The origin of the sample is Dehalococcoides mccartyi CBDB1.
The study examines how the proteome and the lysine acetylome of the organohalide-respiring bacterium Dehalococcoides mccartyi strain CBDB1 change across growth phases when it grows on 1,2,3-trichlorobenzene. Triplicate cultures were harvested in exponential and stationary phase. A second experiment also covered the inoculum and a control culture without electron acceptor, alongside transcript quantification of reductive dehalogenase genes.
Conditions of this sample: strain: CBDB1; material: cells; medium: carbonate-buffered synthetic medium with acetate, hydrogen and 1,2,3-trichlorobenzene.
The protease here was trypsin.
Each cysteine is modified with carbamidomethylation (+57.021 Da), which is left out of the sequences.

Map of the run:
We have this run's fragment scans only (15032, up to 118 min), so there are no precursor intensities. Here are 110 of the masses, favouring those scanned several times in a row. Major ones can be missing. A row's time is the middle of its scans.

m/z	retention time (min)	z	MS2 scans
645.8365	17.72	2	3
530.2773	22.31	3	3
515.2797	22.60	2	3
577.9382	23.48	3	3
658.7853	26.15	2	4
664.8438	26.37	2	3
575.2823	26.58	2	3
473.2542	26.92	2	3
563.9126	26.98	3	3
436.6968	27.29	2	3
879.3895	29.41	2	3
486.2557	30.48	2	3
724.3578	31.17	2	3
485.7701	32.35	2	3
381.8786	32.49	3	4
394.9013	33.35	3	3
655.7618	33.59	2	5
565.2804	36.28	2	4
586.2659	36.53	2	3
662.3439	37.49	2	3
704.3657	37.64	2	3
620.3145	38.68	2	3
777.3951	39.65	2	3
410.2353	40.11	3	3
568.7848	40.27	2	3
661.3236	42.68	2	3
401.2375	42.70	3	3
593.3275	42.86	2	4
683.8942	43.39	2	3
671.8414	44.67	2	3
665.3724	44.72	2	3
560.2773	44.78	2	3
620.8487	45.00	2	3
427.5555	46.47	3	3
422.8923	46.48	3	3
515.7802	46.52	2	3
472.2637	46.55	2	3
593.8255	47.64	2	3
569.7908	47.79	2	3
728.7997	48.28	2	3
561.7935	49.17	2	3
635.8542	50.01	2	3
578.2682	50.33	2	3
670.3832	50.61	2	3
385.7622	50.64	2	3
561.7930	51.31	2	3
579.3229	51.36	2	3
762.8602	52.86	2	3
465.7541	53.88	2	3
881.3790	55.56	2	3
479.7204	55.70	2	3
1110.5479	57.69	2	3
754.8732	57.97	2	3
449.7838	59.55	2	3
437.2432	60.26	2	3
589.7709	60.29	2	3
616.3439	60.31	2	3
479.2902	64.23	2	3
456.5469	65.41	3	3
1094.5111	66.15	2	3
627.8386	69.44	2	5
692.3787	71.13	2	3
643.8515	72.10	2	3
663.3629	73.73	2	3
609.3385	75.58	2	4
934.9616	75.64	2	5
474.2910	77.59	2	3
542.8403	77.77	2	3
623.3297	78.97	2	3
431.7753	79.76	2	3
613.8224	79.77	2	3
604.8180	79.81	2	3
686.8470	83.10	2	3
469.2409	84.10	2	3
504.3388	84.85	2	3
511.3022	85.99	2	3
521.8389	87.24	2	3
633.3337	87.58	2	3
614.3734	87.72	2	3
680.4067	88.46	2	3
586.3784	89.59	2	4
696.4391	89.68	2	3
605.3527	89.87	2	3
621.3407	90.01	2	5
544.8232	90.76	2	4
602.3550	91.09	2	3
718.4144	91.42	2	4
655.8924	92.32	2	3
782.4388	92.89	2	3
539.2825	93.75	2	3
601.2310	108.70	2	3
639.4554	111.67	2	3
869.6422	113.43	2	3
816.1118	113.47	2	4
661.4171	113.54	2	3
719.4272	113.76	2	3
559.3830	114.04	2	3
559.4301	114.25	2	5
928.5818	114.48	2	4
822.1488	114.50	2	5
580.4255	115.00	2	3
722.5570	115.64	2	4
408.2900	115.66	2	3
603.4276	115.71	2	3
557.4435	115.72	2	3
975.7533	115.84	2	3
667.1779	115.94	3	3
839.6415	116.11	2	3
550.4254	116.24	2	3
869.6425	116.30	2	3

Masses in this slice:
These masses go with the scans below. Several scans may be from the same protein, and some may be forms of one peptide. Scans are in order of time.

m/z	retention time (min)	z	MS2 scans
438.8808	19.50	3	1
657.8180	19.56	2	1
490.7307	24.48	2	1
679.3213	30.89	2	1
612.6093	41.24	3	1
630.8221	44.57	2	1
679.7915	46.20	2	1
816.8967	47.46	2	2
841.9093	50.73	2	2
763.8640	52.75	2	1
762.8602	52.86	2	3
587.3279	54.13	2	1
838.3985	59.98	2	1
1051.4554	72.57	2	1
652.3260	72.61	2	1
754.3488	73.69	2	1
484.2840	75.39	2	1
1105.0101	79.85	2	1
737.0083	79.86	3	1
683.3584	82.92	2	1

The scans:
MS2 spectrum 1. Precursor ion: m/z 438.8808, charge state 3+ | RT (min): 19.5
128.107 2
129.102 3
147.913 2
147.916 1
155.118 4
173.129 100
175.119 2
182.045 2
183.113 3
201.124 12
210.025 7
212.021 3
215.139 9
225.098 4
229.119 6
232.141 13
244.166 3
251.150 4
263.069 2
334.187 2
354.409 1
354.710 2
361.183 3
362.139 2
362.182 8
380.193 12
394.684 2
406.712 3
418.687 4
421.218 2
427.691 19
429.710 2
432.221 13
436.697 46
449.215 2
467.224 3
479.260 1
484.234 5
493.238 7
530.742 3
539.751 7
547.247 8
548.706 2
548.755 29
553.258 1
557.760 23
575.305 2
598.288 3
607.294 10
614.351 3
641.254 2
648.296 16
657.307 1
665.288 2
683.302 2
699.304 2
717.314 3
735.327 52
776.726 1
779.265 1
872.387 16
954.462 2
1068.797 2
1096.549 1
Peak assignments: {"y1 +R": 175.119, "y2 +G": 232.141, "y3 +E": 361.183, "y4 +A": 432.221, "y5 +D": 547.247, "y6 +T": 648.296, "y7 +S": 735.327, "y8 +H": 872.387, "y8^2": 436.697, "y9^2 +I": 493.238, "y10^2 +E": 557.760, "y11^2 +V": 607.294, "b2 +TV": 201.124, "b9": 954.462, "y7-18": 717.314, "y8-18^2": 427.691, "y9-18^2": 484.234, "y10-18^2": 548.755, "y11-18^2": 598.288, "b2-18": 183.113, "a2": 173.129, "HS internal": 225.098, "VE internal": 229.119, "IH internal": 251.150, "EIH-18 internal": 362.182, "EIH internal": 380.193, "EIHS internal": 467.224, "VEIH internal": 479.260}
Hits:
#1 TVEIHSTDAEGR | very high, 99%
Source protein: Probable cytosol aminopeptidase (pepA, A0A916NZ26)

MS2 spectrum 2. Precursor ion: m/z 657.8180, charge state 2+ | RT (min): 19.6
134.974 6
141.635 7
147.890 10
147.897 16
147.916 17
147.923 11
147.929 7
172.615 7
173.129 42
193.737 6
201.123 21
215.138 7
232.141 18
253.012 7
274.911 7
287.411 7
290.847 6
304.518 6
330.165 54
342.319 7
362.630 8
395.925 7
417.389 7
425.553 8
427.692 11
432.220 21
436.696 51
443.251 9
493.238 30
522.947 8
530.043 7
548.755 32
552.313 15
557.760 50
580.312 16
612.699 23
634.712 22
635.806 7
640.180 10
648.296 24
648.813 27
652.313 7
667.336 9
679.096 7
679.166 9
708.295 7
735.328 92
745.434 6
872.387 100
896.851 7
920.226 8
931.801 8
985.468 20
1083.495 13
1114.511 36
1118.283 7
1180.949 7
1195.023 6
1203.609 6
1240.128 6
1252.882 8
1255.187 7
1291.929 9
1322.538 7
Same neutral mass as scan 1, at another charge and at about the same time. Recurring here: scan 1's y2, y4, y6, y7, y8, y8^2, y9^2 and y10^2.
Peak assignments: {"y2 +GR": 232.141, "y4 +AE": 432.220, "y6 +TD": 648.296, "y7 +S": 735.328, "y8 +H": 872.387, "y8^2": 436.696, "y9 +I": 985.468, "y9^2": 493.238, "y10 +E": 1114.511, "y10^2": 557.760, "b2 +TV": 201.123, "b3 +E": 330.165, "b4 +I": 443.251, "b5 +H": 580.312, "b6 +S": 667.336, "b10": 1083.495, "y8-18^2": 427.692, "y10-18^2": 548.755, "a2": 173.129, "a5": 552.313, "parent-18^2": 648.813}
Hits:
#1 TVEIHSTDAEGR | very high, 99%
Source protein: Probable cytosol aminopeptidase (pepA, A0A916NZ26)

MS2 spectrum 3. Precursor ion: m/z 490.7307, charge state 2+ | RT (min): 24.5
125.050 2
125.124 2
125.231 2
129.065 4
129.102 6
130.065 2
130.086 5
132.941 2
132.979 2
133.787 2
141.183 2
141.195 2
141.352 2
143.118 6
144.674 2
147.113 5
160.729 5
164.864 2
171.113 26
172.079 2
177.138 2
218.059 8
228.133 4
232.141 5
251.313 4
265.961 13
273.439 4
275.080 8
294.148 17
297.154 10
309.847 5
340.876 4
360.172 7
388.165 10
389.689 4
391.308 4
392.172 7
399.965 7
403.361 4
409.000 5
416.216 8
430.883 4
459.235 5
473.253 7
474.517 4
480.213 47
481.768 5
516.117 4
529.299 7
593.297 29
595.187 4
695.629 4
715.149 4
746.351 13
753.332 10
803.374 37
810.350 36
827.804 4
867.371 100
Peak assignments: {"y1 +K": 147.113, "y2 +M[Oxidation]": 294.148, "y4 +GE": 480.213, "y5 +I": 593.297, "y5^2": 297.154, "y6 +C": 753.332, "y7 +G": 810.350, "y8 +G": 867.371, "b2 +LG": 171.113, "b3 +G": 228.133, "b4 +C": 388.165, "y1-18": 129.102, "y1-17": 130.086, "y4-64": 416.216, "y5-64": 529.299, "y7-64": 746.351, "y8-64": 803.374, "a2": 143.118, "a4": 360.172, "GC internal": 218.059, "GGC internal": 275.080}
Hits:
#1 LGGCIGEM[Oxidation]K | very high, 99%
Source protein: Probable cytosol aminopeptidase (pepA, A0A916NZ26)

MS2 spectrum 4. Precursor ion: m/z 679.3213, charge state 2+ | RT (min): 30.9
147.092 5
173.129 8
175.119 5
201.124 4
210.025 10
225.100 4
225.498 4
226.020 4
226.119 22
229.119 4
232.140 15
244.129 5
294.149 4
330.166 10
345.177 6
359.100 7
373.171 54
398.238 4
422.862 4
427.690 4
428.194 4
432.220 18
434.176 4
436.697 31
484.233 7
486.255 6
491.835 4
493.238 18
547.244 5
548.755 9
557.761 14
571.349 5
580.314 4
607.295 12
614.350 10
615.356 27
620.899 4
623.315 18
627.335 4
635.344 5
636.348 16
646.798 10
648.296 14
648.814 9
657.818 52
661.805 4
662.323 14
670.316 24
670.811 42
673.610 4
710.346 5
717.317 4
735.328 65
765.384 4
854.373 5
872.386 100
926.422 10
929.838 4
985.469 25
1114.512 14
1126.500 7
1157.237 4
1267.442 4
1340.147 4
Compared with scan 2, this peptide measures about 43.01 Da heavier. Shared peaks include scan 2's y6, y7, y8, y8^2, y9, y9^2, y10 and y10^2. Shifted by that mass: that scan's b2 to 244.129, b3 to 373.171, b4 to 486.255, b5 to 623.315, b6 to 710.346.
Peak assignments: {"y1 +R": 175.119, "y2 +G": 232.140, "y4 +AE": 432.220, "y5 +D": 547.244, "y6 +T": 648.296, "y7 +S": 735.328, "y8 +H": 872.386, "y8^2": 436.697, "y9 +I": 985.469, "y9^2": 493.238, "y10 +E": 1114.512, "y10^2": 557.761, "y11^2 +V": 607.295, "b2 +[Carbamyl]-TV": 244.129, "b3 +E": 373.171, "b4 +I": 486.255, "b5 +H": 623.315, "b6 +S": 710.346, "b8 +TD": 926.422, "b10 +AE": 1126.500, "y7-18": 717.317, "y8-18": 854.373, "y8-18^2": 427.690, "y9-18^2": 484.233, "y10-18^2": 548.755, "b2-18": 226.119, "a3": 345.177, "parent-18^2": 670.316, "parent-17^2": 670.811, "VE-28 internal": 201.124, "HS internal": 225.100, "VE internal": 229.119, "y8-18^2 13C": 428.194}
Hits:
#1 [Carbamyl]-TVEIHSTDAEGR | high, 90%
Source protein: Probable cytosol aminopeptidase (pepA, A0A916NZ26)

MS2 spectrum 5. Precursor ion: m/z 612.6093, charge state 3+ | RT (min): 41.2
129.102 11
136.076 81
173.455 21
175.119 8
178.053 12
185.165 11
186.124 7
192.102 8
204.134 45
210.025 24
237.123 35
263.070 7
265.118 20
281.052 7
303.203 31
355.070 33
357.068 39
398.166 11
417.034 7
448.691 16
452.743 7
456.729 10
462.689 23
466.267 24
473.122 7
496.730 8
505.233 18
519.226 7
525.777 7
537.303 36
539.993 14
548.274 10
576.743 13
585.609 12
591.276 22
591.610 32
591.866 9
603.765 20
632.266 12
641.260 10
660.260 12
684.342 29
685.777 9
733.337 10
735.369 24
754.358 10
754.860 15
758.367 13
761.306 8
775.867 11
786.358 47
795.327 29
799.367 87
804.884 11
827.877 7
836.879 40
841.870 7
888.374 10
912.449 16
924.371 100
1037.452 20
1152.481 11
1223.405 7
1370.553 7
Peak assignments: {"y2 +GK": 204.134, "y3 +V": 303.203, "y4 +Y": 466.267, "y5 +A": 537.303, "y6 +M[Oxidation]": 684.342, "y7 +D": 799.367, "y8 +L": 912.449, "y8^2": 456.729, "y14^2": 786.358, "y15^2 +T": 836.879, "b2 +YT": 265.118, "b7": 795.327, "b7^2": 398.166, "b8 +E": 924.371, "b8^2": 462.689, "b9 +L": 1037.452, "b9^2": 519.226, "b10 +D": 1152.481, "b10^2": 576.743, "b12 +M[Oxidation]A": 1370.553, "b12^2": 685.777, "y1-18": 129.102, "y2-18": 186.124, "y7-64": 735.369, "y14-64^2": 754.358, "y15-64^2": 804.884, "y15-18^2": 827.877, "b11-18^2": 641.260, "a2": 237.123, "parent-64^3": 591.276, "DM[Oxidation] internal": 263.070, "imm. Y": 136.076, "parent-64^3 13C": 591.610, "y14-64^2 13C": 754.860}
Hits:
#1 YTGRDSDELDM[Oxidation]AYVGK | very high, 99%
Source protein: Probable cytosol aminopeptidase (pepA, A0A916NZ26)

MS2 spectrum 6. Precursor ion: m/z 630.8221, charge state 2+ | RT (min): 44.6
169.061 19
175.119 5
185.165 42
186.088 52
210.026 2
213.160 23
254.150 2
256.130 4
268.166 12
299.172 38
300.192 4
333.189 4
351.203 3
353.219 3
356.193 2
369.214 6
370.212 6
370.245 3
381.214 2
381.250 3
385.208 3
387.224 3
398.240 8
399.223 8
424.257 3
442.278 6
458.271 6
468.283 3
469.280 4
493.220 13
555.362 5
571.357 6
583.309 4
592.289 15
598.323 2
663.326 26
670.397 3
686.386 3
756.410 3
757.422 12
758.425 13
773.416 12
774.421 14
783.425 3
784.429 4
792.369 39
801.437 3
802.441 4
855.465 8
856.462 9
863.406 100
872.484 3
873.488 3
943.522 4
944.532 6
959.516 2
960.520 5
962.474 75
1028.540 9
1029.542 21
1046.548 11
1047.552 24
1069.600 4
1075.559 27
Peak assignments: {"y1 +R": 175.119, "y3 +SA": 333.189, "y4 +C": 493.220, "y5 +V": 592.289, "y6 +A": 663.326, "y7 +E": 792.369, "y8 +A": 863.406, "y9 +V": 962.474, "y10 +I": 1075.559, "b2 +GQ": 186.088, "b3 +I": 299.172, "b4 +V": 398.240, "b5 +A": 469.280, "b6 +E": 598.323, "b2-17": 169.061, "b4-17": 381.214, "a4": 370.245, "IV-28 internal": 185.165, "IV internal": 213.160}
Hits:
#1 GQIVAEAVCSAR | very high, 99%
Source protein: Probable cytosol aminopeptidase (pepA, A0A916NZ26)

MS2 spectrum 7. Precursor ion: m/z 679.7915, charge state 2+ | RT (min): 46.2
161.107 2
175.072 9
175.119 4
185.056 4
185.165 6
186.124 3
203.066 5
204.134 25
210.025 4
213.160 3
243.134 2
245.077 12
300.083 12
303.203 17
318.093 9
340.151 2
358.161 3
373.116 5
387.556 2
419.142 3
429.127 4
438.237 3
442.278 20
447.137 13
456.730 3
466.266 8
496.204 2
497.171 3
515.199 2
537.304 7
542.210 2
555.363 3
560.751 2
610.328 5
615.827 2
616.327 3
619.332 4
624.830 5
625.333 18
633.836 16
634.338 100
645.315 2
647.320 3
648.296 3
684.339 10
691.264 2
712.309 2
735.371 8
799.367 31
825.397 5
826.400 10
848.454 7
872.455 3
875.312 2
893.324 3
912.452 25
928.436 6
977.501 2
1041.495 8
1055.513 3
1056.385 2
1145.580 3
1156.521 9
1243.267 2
Relative to scan 5, this peptide measures about 477.24 Da lighter. Shared peaks include that scan's y2, y3, y4, y5, y6, y7, y8 and y8^2. Shifted by that mass: that scan's b7 to 318.093 (b3 here), b8 to 447.137 (b4 here), b12 to 893.324 (b8 here).
Peak assignments: {"y2 +GK": 204.134, "y3 +V": 303.203, "y4 +Y": 466.266, "y5 +A": 537.304, "y6 +M[Oxidation]": 684.339, "y7 +D": 799.367, "y8 +L": 912.452, "y8^2": 456.730, "y9 +E": 1041.495, "y10 +D": 1156.521, "b2 +DS": 203.066, "b3 +D": 318.093, "b4 +E": 447.137, "b8": 893.324, "b9 +Y": 1056.385, "y2-18": 186.124, "y7-64": 735.371, "y8-64": 848.454, "y9-64": 977.501, "b2-18": 185.056, "b3-18": 300.083, "b4-18": 429.127, "b5-18": 542.210, "b8-18": 875.312, "a2": 175.072, "a4": 419.142, "EL internal": 243.134, "DE internal": 245.077, "DEL-18 internal": 340.151, "DEL internal": 358.161, "DM[Oxidation]AY internal": 497.171}
Hits:
#1 DSDELDM[Oxidation]AYVGK | very high, 99%
Source protein: Probable cytosol aminopeptidase (pepA, A0A916NZ26)

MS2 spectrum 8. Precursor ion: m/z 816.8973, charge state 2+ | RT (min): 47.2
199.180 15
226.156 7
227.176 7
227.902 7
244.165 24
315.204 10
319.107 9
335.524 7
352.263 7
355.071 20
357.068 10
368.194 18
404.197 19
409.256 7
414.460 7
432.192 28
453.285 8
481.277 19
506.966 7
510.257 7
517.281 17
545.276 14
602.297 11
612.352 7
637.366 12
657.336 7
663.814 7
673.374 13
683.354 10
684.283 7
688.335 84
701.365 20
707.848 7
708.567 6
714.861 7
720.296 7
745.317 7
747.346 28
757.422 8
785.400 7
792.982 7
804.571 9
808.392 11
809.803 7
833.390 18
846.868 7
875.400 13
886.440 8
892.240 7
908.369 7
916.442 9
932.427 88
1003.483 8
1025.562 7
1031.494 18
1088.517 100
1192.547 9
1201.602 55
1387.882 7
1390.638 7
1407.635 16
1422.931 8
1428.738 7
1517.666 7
Peak assignments: {"y2 +PK": 244.165, "y3 +A": 315.204, "y7": 747.346, "y8 +Q": 875.400, "y9 +G": 932.427, "y10 +V": 1031.494, "y11 +G": 1088.517, "y12 +L": 1201.602, "y15 +GGI": 1428.738, "y15^2": 714.861, "b4": 319.107, "b5 +I": 432.192, "b6 +L": 545.276, "b7 +G": 602.297, "b8 +V": 701.365, "b10 +GQ": 886.440, "y2-18": 226.156, "b5-64": 368.194, "b6-64": 481.277, "b8-64": 637.366, "b8-18": 683.354, "a5": 404.197, "a6": 517.281, "a8": 673.374}
Hits:
#1 GM[Oxidation]GGILGVGQGSCQAPK | very high, 99%
Source protein: Probable cytosol aminopeptidase (pepA, A0A916NZ26)
Probable second peptide in the scan: IITDSTSDIPPEM[Oxidation]AK (2+, m/z 817.40): b2 227.176, y6 688.335, b8 833.390, y8 916.442, y9 1003.483, y13 1407.635

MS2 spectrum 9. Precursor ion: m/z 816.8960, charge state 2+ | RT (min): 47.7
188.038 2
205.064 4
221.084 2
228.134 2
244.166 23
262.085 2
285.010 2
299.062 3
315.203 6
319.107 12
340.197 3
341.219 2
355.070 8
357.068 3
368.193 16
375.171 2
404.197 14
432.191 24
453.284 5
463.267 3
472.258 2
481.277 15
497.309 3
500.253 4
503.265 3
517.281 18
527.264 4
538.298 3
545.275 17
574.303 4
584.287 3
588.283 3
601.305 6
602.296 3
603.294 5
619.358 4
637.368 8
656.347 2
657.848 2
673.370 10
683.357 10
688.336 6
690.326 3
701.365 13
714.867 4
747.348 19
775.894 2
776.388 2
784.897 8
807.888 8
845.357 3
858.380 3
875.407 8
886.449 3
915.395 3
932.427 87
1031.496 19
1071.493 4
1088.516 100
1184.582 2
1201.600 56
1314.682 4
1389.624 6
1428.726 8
Same precursor as scan 8. The peaks in common include that scan's y7, y8, y9, y10, y11, y12, y15 and y15^2.
Peak assignments: {"y2 +PK": 244.166, "y3 +A": 315.203, "y5 +CQ": 603.294, "y6 +S": 690.326, "y7 +G": 747.348, "y8 +Q": 875.407, "y9 +G": 932.427, "y10 +V": 1031.496, "y11 +G": 1088.516, "y12 +L": 1201.600, "y12^2": 601.305, "y13 +I": 1314.682, "y13^2": 657.848, "y15 +GG": 1428.726, "y15^2": 714.867, "b2 +GM[Oxidation]": 205.064, "b3 +G": 262.085, "b4 +G": 319.107, "b5 +I": 432.191, "b6 +L": 545.275, "b7 +G": 602.296, "b8 +V": 701.365, "b10 +GQ": 886.449, "b15": 1389.624, "y8-17": 858.380, "y9-17": 915.395, "y11-17": 1071.493, "y12-17": 1184.582, "b5-64": 368.193, "b6-64": 481.277, "b6-18": 527.264, "b7-64": 538.298, "b7-18": 584.287, "b8-64": 637.368, "b8-18": 683.357, "a5": 404.197, "a6": 517.281, "a7": 574.303, "a8": 673.370, "parent-64^2": 784.897, "parent-18^2": 807.888, "GGI internal": 228.134, "GGIL internal": 341.219, "M[Oxidation]GGI internal": 375.171}
Hits:
#1 GM[Oxidation]GGILGVGQGSCQAPK | very high, 99%
Source protein: Probable cytosol aminopeptidase (pepA, A0A916NZ26)

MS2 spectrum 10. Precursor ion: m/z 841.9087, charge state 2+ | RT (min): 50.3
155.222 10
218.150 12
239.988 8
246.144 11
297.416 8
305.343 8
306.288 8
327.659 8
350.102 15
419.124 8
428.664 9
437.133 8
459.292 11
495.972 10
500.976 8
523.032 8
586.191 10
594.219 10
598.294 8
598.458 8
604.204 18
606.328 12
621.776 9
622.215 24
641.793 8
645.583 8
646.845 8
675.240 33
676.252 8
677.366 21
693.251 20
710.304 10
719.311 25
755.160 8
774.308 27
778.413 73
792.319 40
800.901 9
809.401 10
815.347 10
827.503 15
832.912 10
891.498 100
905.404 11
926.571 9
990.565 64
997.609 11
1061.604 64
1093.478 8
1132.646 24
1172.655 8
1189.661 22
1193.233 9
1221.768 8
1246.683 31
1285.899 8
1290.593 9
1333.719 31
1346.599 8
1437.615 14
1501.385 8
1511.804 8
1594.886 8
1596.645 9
Peak assignments: {"y2 +AK": 218.150, "y5 +GAI": 459.292, "y6 +M[Oxidation]": 606.328, "y7 +A": 677.366, "y8 +T": 778.413, "y9 +I": 891.498, "y10 +V": 990.565, "y11 +A": 1061.604, "y12 +A": 1132.646, "y13 +G": 1189.661, "y14 +G": 1246.683, "y15 +S": 1333.719, "b3 +SDM[Oxidation]": 350.102, "b4 +S": 437.133, "b7 +GGA": 622.215, "b8 +A": 693.251, "b9 +V": 792.319, "b10 +I": 905.404, "y9-64": 827.503, "y10-64": 926.571, "y11-64": 997.609, "b4-18": 419.124, "b7-18": 604.204, "b8-18": 675.240, "b9-18": 774.308, "a7": 594.219}
Hits:
#1 SDM[Oxidation]SGGAAVITAM[Oxidation]GAIAK | high, 95%
Source protein: Probable cytosol aminopeptidase (pepA, A0A916NZ26)

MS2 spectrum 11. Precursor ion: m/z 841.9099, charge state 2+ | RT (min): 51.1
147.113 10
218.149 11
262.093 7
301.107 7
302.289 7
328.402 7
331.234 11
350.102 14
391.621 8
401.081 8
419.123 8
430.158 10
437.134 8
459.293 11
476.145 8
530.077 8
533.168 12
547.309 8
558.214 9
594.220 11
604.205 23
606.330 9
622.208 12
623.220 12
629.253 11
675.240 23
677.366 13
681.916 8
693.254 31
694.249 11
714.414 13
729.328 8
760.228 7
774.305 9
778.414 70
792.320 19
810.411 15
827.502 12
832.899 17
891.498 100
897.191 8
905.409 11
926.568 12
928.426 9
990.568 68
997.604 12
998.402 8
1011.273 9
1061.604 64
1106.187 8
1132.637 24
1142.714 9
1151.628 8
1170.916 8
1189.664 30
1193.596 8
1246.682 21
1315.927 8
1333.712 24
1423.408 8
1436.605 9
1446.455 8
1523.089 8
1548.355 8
The same precursor as scan 10. Shared peaks include scan 10's y8, y9, y10, y11, y12, y13, y14 and y15.
Peak assignments: {"y1 +K": 147.113, "y2 +A": 218.149, "y3 +I": 331.234, "y5 +GA": 459.293, "y6 +M[Oxidation]": 606.330, "y7 +A": 677.366, "y8 +T": 778.414, "y9 +I": 891.498, "y10 +V": 990.568, "y11 +A": 1061.604, "y12 +A": 1132.637, "y13 +G": 1189.664, "y14 +G": 1246.682, "y15 +S": 1333.712, "b3 +SDM[Oxidation]": 350.102, "b4 +S": 437.134, "b8": 693.254, "b9 +V": 792.320, "b10 +I": 905.409, "y8-64": 714.414, "y9-64": 827.502, "y10-64": 926.568, "y11-64": 997.604, "b4-18": 419.123, "b5-64": 430.158, "b5-18": 476.145, "b6-18": 533.168, "b7-64": 558.214, "b7-18": 604.205, "b8-64": 629.253, "b8-18": 675.240, "b9-18": 774.305, "parent-18^2": 832.899}
Hits:
#1 SDM[Oxidation]SGGAAVITAM[Oxidation]GAIAK | high, 95%
#2 SDM[Oxidation]SGGAAVITSMGAIAK | very low, 5%
Source protein: Probable cytosol aminopeptidase (pepA, A0A916NZ26)

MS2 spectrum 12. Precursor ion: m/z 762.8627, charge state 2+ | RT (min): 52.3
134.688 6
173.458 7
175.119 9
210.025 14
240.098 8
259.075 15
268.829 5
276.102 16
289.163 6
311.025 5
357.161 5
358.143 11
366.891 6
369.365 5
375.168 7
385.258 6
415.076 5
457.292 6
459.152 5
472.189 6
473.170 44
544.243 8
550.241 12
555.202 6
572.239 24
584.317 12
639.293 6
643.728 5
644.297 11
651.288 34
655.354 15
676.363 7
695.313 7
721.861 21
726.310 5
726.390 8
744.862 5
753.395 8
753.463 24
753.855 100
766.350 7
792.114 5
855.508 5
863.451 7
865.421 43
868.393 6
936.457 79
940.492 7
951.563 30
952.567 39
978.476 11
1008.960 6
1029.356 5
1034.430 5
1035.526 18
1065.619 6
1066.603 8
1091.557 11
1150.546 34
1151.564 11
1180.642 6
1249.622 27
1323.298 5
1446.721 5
Peak assignments: {"y1 +R": 175.119, "y5": 550.241, "y6 +T": 651.288, "y8 +TL": 865.421, "y9 +A": 936.457, "y10 +V": 1035.526, "y11 +D": 1150.546, "y12 +V": 1249.622, "b2 +QM[Oxidation]": 276.102, "b3 +V": 375.168, "b2-17": 259.075, "b3-18": 357.161, "b3-17": 358.143, "b4-18": 472.189, "b4-17": 473.170, "b5-17": 572.239, "parent-18^2": 753.855}
Hits:
#1 QM[Oxidation]VDVATLTGACSR | very high, 99%
Source protein: Probable cytosol aminopeptidase (pepA, A0A916NZ26)

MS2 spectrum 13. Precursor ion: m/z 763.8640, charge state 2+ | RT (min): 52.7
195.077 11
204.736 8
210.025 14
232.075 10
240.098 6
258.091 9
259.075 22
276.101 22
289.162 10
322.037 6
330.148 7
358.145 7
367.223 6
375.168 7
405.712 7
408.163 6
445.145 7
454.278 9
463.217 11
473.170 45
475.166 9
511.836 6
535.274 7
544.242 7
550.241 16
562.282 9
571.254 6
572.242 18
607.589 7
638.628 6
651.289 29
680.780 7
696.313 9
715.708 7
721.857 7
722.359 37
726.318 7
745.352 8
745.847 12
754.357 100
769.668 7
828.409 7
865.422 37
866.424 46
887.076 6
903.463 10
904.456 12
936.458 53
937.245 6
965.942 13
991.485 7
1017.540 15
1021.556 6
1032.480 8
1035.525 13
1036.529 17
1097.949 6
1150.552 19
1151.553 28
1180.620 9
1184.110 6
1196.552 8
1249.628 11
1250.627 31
Peak assignments: {"y5": 550.241, "y6 +T": 651.289, "y8 +TL": 865.422, "y9 +A": 936.458, "y10 +V": 1035.525, "y11 +D": 1150.552, "y12 +V": 1249.628, "b2 +QM[Oxidation]": 276.101, "b3 +V": 375.168, "b2-18": 258.091, "b2-17": 259.075, "b3-17": 358.145, "b4-17": 473.170, "b5-18": 571.254, "b5-17": 572.242, "AC internal": 232.075, "y8 13C": 866.424, "y10 13C": 1036.529, "y11 13C": 1151.553, "y12 13C": 1250.627}
Hits:
#1 QM[Oxidation]VDVATLTGACSR picked at isotope +2 | very high, 99%
Source protein: Probable cytosol aminopeptidase (pepA, A0A916NZ26)

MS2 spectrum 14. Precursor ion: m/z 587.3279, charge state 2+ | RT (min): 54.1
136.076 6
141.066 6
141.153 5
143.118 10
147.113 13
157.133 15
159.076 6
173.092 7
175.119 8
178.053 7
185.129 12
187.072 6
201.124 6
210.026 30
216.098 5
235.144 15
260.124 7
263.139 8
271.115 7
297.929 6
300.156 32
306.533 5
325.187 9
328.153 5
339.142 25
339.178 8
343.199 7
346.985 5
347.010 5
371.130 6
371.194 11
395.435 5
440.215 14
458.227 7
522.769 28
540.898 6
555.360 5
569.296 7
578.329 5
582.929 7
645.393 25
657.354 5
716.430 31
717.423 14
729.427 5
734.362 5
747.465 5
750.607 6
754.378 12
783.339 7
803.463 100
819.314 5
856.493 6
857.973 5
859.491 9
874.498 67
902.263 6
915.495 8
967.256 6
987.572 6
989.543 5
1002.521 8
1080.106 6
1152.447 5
Peak assignments: {"y1 +K": 147.113, "y6": 645.393, "y7 +A": 716.430, "y8 +S": 803.463, "y9 +A": 874.498, "b2 +AD": 187.072, "b3 +L": 300.156, "b4 +A": 371.194, "b5 +S": 458.227, "y9-18": 856.493, "b5-18": 440.215, "a2": 159.076, "a4": 343.199, "parent-18^2": 578.329, "LA-28 internal": 157.133, "LA internal": 185.129, "SQ internal": 216.098}
Hits:
#1 ADLASASQGLIK | very high, 99%
Source protein: Probable cytosol aminopeptidase (pepA, A0A916NZ26)

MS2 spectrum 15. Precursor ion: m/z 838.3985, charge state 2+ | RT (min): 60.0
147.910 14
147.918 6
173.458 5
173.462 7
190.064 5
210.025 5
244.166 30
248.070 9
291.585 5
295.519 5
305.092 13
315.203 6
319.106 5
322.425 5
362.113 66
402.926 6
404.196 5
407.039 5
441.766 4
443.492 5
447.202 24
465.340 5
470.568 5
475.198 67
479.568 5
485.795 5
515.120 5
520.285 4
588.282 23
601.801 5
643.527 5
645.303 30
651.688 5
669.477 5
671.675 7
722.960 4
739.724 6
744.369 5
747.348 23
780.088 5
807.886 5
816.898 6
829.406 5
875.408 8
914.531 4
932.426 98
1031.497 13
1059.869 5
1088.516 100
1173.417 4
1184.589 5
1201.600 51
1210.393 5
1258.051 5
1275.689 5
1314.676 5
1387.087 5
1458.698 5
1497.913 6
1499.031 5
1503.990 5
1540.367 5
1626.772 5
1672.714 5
Against scan 8, this peptide measures about 43.00 Da heavier. Shared peaks include that scan's y2, y3, y7, y8, y9, y10, y11 and y12. Moved by the same mass: that scan's b4 to 362.113, b5 to 475.198, b6 to 588.282, b7 to 645.303, b8 to 744.369.
Peak assignments: {"y2 +PK": 244.166, "y3 +A": 315.203, "y7": 747.348, "y8 +Q": 875.408, "y9 +G": 932.426, "y10 +V": 1031.497, "y11 +G": 1088.516, "y12 +L": 1201.600, "y13 +I": 1314.676, "b2 +[Carbamyl]-GM[Oxidation]": 248.070, "b3 +G": 305.092, "b4 +G": 362.113, "b5 +I": 475.198, "b6 +L": 588.282, "b7 +G": 645.303, "b8 +V": 744.369, "a5": 447.202}
Hits:
#1 [Carbamyl]-GM[Oxidation]GGILGVGQGSCQAPK | high, 90%
Source protein: Probable cytosol aminopeptidase (pepA, A0A916NZ26)

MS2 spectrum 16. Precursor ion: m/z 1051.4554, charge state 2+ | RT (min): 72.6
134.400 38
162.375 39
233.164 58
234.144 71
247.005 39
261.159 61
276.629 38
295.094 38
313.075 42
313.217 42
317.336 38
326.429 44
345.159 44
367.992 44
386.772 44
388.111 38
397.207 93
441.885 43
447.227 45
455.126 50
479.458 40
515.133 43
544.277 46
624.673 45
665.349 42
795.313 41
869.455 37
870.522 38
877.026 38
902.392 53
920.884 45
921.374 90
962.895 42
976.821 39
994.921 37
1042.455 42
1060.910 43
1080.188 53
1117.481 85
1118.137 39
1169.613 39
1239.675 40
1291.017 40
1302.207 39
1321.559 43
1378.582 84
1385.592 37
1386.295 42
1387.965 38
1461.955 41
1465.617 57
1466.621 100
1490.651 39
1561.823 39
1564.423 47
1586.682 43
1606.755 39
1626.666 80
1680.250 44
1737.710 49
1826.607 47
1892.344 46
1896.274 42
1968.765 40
Peak assignments: {"y2 +SK": 234.144, "y3 +Y": 397.207, "y4 +F": 544.277, "y7 +NDE": 902.392, "y9 +TN": 1117.481, "y11 +GF": 1321.559, "y12 +G": 1378.582, "y13 +S": 1465.617, "y17^2": 920.884, "b2 +IF": 261.159, "a2": 233.164, "parent-17^2": 1042.455, "y13 13C": 1466.621}
Hits:
#1 IFGSACSGGFTNNDEFYSK picked at isotope +1 | very high, 99%
Source protein: Probable cytosol aminopeptidase (pepA, A0A916NZ26)

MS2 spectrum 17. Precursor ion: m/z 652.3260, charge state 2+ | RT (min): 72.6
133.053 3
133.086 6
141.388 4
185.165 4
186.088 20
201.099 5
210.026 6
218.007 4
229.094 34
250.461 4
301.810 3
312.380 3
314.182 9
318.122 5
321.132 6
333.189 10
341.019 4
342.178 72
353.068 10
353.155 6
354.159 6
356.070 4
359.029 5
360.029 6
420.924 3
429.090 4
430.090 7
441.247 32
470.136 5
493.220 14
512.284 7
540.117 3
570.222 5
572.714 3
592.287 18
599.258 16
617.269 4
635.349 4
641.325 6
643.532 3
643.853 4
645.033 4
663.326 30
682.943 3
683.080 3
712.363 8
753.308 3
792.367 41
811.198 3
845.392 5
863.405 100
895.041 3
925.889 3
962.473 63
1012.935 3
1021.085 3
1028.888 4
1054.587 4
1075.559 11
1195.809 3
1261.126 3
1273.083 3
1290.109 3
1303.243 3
Against scan 6, the neutral mass is about 43.01 Da heavier. Recurring here: that scan's y3, y4, y5, y6, y7, y8, y9 and y10. Moved by the same mass: scan 6's b2 to 229.094, b3 to 342.178, b4 to 441.247, b5 to 512.284, b6 to 641.325.
Peak assignments: {"y3 +SAR": 333.189, "y4 +C": 493.220, "y5 +V": 592.287, "y6 +A": 663.326, "y7 +E": 792.367, "y8 +A": 863.405, "y9 +V": 962.473, "y10 +I": 1075.559, "b2 +[Carbamyl]-GQ": 229.094, "b3 +I": 342.178, "b4 +V": 441.247, "b5 +A": 512.284, "b6 +E": 641.325, "b7 +A": 712.363, "y8-18": 845.392, "a2": 201.099, "a3": 314.182}
Hits:
#1 [Carbamyl]-GQIVAEAVCSAR | high, 90%
Source protein: Probable cytosol aminopeptidase (pepA, A0A916NZ26)

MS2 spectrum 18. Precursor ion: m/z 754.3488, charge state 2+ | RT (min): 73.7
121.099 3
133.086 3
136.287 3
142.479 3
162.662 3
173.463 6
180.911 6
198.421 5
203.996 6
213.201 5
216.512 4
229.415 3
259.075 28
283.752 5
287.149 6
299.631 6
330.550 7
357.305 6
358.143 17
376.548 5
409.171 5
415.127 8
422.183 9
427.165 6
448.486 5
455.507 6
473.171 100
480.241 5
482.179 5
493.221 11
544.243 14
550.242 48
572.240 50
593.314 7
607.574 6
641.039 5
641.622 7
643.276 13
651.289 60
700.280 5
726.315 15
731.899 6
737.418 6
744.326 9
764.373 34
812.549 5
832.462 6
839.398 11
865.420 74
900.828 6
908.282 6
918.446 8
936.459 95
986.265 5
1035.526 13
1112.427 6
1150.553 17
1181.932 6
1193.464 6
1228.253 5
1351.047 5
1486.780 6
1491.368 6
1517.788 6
Compared with scan 12, the neutral mass is about 17.03 Da lighter. Shared peaks include that scan's y5, y6, y8, y9, y10 and y11. Shifted by that mass: that scan's b2 to 259.075, b3 to 358.143.
Peak assignments: {"y3 +CSR": 422.183, "y4 +A": 493.221, "y5 +G": 550.242, "y6 +T": 651.289, "y7 +L": 764.373, "y8 +T": 865.420, "y9 +A": 936.459, "y10 +V": 1035.526, "y11 +D": 1150.553, "b2 +[Gln->pyro-Glu]-QM[Oxidation]": 259.075, "b3 +V": 358.143, "b4 +D": 473.171, "b5 +V": 572.240, "b6 +A": 643.276, "b7 +T": 744.326, "y9-18": 918.446, "b4-64": 409.171, "b7-18": 726.315, "b8-18": 839.398, "a5": 544.243}
Hits:
#1 [Gln->pyro-Glu]-QM[Oxidation]VDVATLTGACSR | very high, 99%
Source protein: Probable cytosol aminopeptidase (pepA, A0A916NZ26)

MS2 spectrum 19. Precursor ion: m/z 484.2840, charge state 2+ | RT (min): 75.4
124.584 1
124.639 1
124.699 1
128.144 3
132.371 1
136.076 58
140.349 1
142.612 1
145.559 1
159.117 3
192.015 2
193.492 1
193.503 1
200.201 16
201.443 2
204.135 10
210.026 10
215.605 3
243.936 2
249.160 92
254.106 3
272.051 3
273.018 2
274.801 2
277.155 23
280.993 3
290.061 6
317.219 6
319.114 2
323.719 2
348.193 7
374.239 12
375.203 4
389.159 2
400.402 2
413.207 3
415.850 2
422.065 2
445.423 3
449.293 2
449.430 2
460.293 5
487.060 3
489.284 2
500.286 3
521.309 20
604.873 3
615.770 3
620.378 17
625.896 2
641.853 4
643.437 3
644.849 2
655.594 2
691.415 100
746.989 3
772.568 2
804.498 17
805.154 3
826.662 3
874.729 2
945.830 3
Peak assignments: {"y2 +GK": 204.135, "y3 +L": 317.219, "y4 +G": 374.239, "y5 +F": 521.309, "y6 +V": 620.378, "y7 +A": 691.415, "y8 +L": 804.498, "b2 +YL": 277.155, "b3 +A": 348.193, "a2": 249.160, "AVFG internal": 375.203, "imm. Y": 136.076}
Hits:
#1 YLAVFGLGK | very high, 99%
Source protein: Probable cytosol aminopeptidase (pepA, A0A916NZ26)

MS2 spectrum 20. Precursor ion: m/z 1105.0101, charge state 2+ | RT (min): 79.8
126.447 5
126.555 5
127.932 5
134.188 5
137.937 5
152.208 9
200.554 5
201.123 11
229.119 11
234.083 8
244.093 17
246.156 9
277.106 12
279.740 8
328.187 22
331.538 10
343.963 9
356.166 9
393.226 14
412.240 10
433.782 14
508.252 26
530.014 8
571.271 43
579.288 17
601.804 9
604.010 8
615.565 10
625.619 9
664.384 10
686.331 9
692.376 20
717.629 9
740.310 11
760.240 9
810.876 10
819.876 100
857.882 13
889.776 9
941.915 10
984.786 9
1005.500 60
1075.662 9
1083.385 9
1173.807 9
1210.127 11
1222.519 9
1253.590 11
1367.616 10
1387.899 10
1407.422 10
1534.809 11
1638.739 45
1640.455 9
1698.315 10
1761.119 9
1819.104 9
Peak assignments: {"y2 +AR": 246.156, "y3 +F": 393.226, "y4 +D": 508.252, "y5 +A": 579.288, "y6 +L": 692.376, "y9 +PTD": 1005.500, "y11 +M[Oxidation]T": 1253.590, "y12 +N": 1367.616, "y15 +PSS": 1638.739, "y15^2": 819.876, "b2 +DL": 229.119, "b3 +V": 328.187, "b5 +NE": 571.271, "y15-18^2": 810.876, "a2": 201.123, "NE internal": 244.093}
Hits:
#1 DLVNEPSSNM[Oxidation]TPTDLADFAR | very high, 99%
Source protein: Probable cytosol aminopeptidase (pepA, A0A916NZ26)

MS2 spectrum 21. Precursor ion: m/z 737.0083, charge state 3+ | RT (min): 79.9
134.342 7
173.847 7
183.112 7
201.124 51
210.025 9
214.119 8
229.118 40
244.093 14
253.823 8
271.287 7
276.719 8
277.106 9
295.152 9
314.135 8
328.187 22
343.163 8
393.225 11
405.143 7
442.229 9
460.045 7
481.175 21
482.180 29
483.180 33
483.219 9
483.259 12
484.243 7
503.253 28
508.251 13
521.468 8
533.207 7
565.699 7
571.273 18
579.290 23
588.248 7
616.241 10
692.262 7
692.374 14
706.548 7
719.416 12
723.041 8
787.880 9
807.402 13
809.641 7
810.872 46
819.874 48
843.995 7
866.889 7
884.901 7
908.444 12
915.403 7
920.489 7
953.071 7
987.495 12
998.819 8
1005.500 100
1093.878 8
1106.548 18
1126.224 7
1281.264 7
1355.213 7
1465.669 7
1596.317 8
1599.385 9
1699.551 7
The same neutral mass as scan 20, in a different charge state and at about the same time. Shared peaks include that scan's b3, b5, y3, y4, y5, y6, y9 and y15^2.
Peak assignments: {"y3 +FAR": 393.225, "y4 +D": 508.251, "y5 +A": 579.290, "y6 +L": 692.374, "y7 +D": 807.402, "y8 +T": 908.444, "y9 +P": 1005.500, "y9^2": 503.253, "y10 +T": 1106.548, "y15^2": 819.874, "b2 +DL": 229.118, "b3 +V": 328.187, "b4 +N": 442.229, "b5 +E": 571.273, "y9-18": 987.495, "y15-64^2": 787.880, "y15-18^2": 810.872, "a2": 201.124, "VN internal": 214.119, "NE internal": 244.093, "EPS internal": 314.135, "VNE internal": 343.163, "PSSNM[Oxidation] internal": 533.207}
Hits:
#1 DLVNEPSSNM[Oxidation]TPTDLADFAR | very high, 99%
Source protein: Probable cytosol aminopeptidase (pepA, A0A916NZ26)

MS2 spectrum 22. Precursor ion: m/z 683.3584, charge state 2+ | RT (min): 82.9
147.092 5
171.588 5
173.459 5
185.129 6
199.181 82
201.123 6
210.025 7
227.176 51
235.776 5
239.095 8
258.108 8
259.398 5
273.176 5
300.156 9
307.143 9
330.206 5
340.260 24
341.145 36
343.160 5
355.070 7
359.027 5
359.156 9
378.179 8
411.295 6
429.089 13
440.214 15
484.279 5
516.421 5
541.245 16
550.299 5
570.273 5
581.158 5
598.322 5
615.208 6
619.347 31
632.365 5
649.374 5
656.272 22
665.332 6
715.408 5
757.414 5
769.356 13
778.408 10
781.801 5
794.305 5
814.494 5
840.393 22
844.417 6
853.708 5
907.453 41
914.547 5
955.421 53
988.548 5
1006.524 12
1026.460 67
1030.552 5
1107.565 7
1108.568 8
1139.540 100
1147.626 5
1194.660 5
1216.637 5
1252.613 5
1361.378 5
Peak assignments: {"y2 +CK": 307.143, "y3 +A": 378.179, "y4 +Y": 541.245, "y5 +D": 656.272, "y6 +L": 769.356, "y7 +A": 840.393, "y8 +D": 955.421, "y9 +A": 1026.460, "y10 +L": 1139.540, "y10^2": 570.273, "y11 +I": 1252.613, "b2 +LI": 227.176, "b3 +L": 340.260, "b4 +A": 411.295, "a2": 199.181, "LA internal": 185.129, "ADA internal": 258.108, "LAD internal": 300.156}
Hits:
#1 LILADALDYACK | very high, 99%
Source protein: Probable cytosol aminopeptidase (pepA, A0A916NZ26)

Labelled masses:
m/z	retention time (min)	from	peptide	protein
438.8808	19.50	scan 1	TVEIHSTDAEGR	pepA
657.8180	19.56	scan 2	TVEIHSTDAEGR	pepA
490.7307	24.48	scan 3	LGGCIGEM[Oxidation]K	pepA
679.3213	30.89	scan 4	[Carbamyl]-TVEIHSTDAEGR	pepA
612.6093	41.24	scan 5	YTGRDSDELDM[Oxidation]AYVGK	pepA
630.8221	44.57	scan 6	GQIVAEAVCSAR	pepA
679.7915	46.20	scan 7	DSDELDM[Oxidation]AYVGK	pepA
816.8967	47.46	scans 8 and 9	GM[Oxidation]GGILGVGQGSCQAPK	pepA
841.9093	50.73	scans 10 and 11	SDM[Oxidation]SGGAAVITAM[Oxidation]GAIAK	pepA
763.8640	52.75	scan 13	QM[Oxidation]VDVATLTGACSR picked at isotope +2	pepA
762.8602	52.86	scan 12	QM[Oxidation]VDVATLTGACSR	pepA
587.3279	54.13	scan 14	ADLASASQGLIK	pepA
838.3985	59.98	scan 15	[Carbamyl]-GM[Oxidation]GGILGVGQGSCQAPK	pepA
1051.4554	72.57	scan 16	IFGSACSGGFTNNDEFYSK picked at isotope +1	pepA
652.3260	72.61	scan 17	[Carbamyl]-GQIVAEAVCSAR	pepA
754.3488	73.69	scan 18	[Gln->pyro-Glu]-QM[Oxidation]VDVATLTGACSR	pepA
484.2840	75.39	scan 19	YLAVFGLGK	pepA
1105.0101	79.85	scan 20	DLVNEPSSNM[Oxidation]TPTDLADFAR	pepA
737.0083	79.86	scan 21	DLVNEPSSNM[Oxidation]TPTDLADFAR	pepA
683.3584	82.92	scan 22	LILADALDYACK	pepA

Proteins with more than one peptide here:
- Scans 1, 2, 3, 4, 5, 6, 7, 8, 9, 10, 11, 12, 13, 14, 15, 16, 17, 18, 19, 20, 21 and 22: 13 peptides of Probable cytosol aminopeptidase (pepA, A0A916NZ26). These scans cover residues 39-47, 72-80, 161-204, 226-242, 248-263, 285-302, 338-361 and 366-398 of its 497 residues.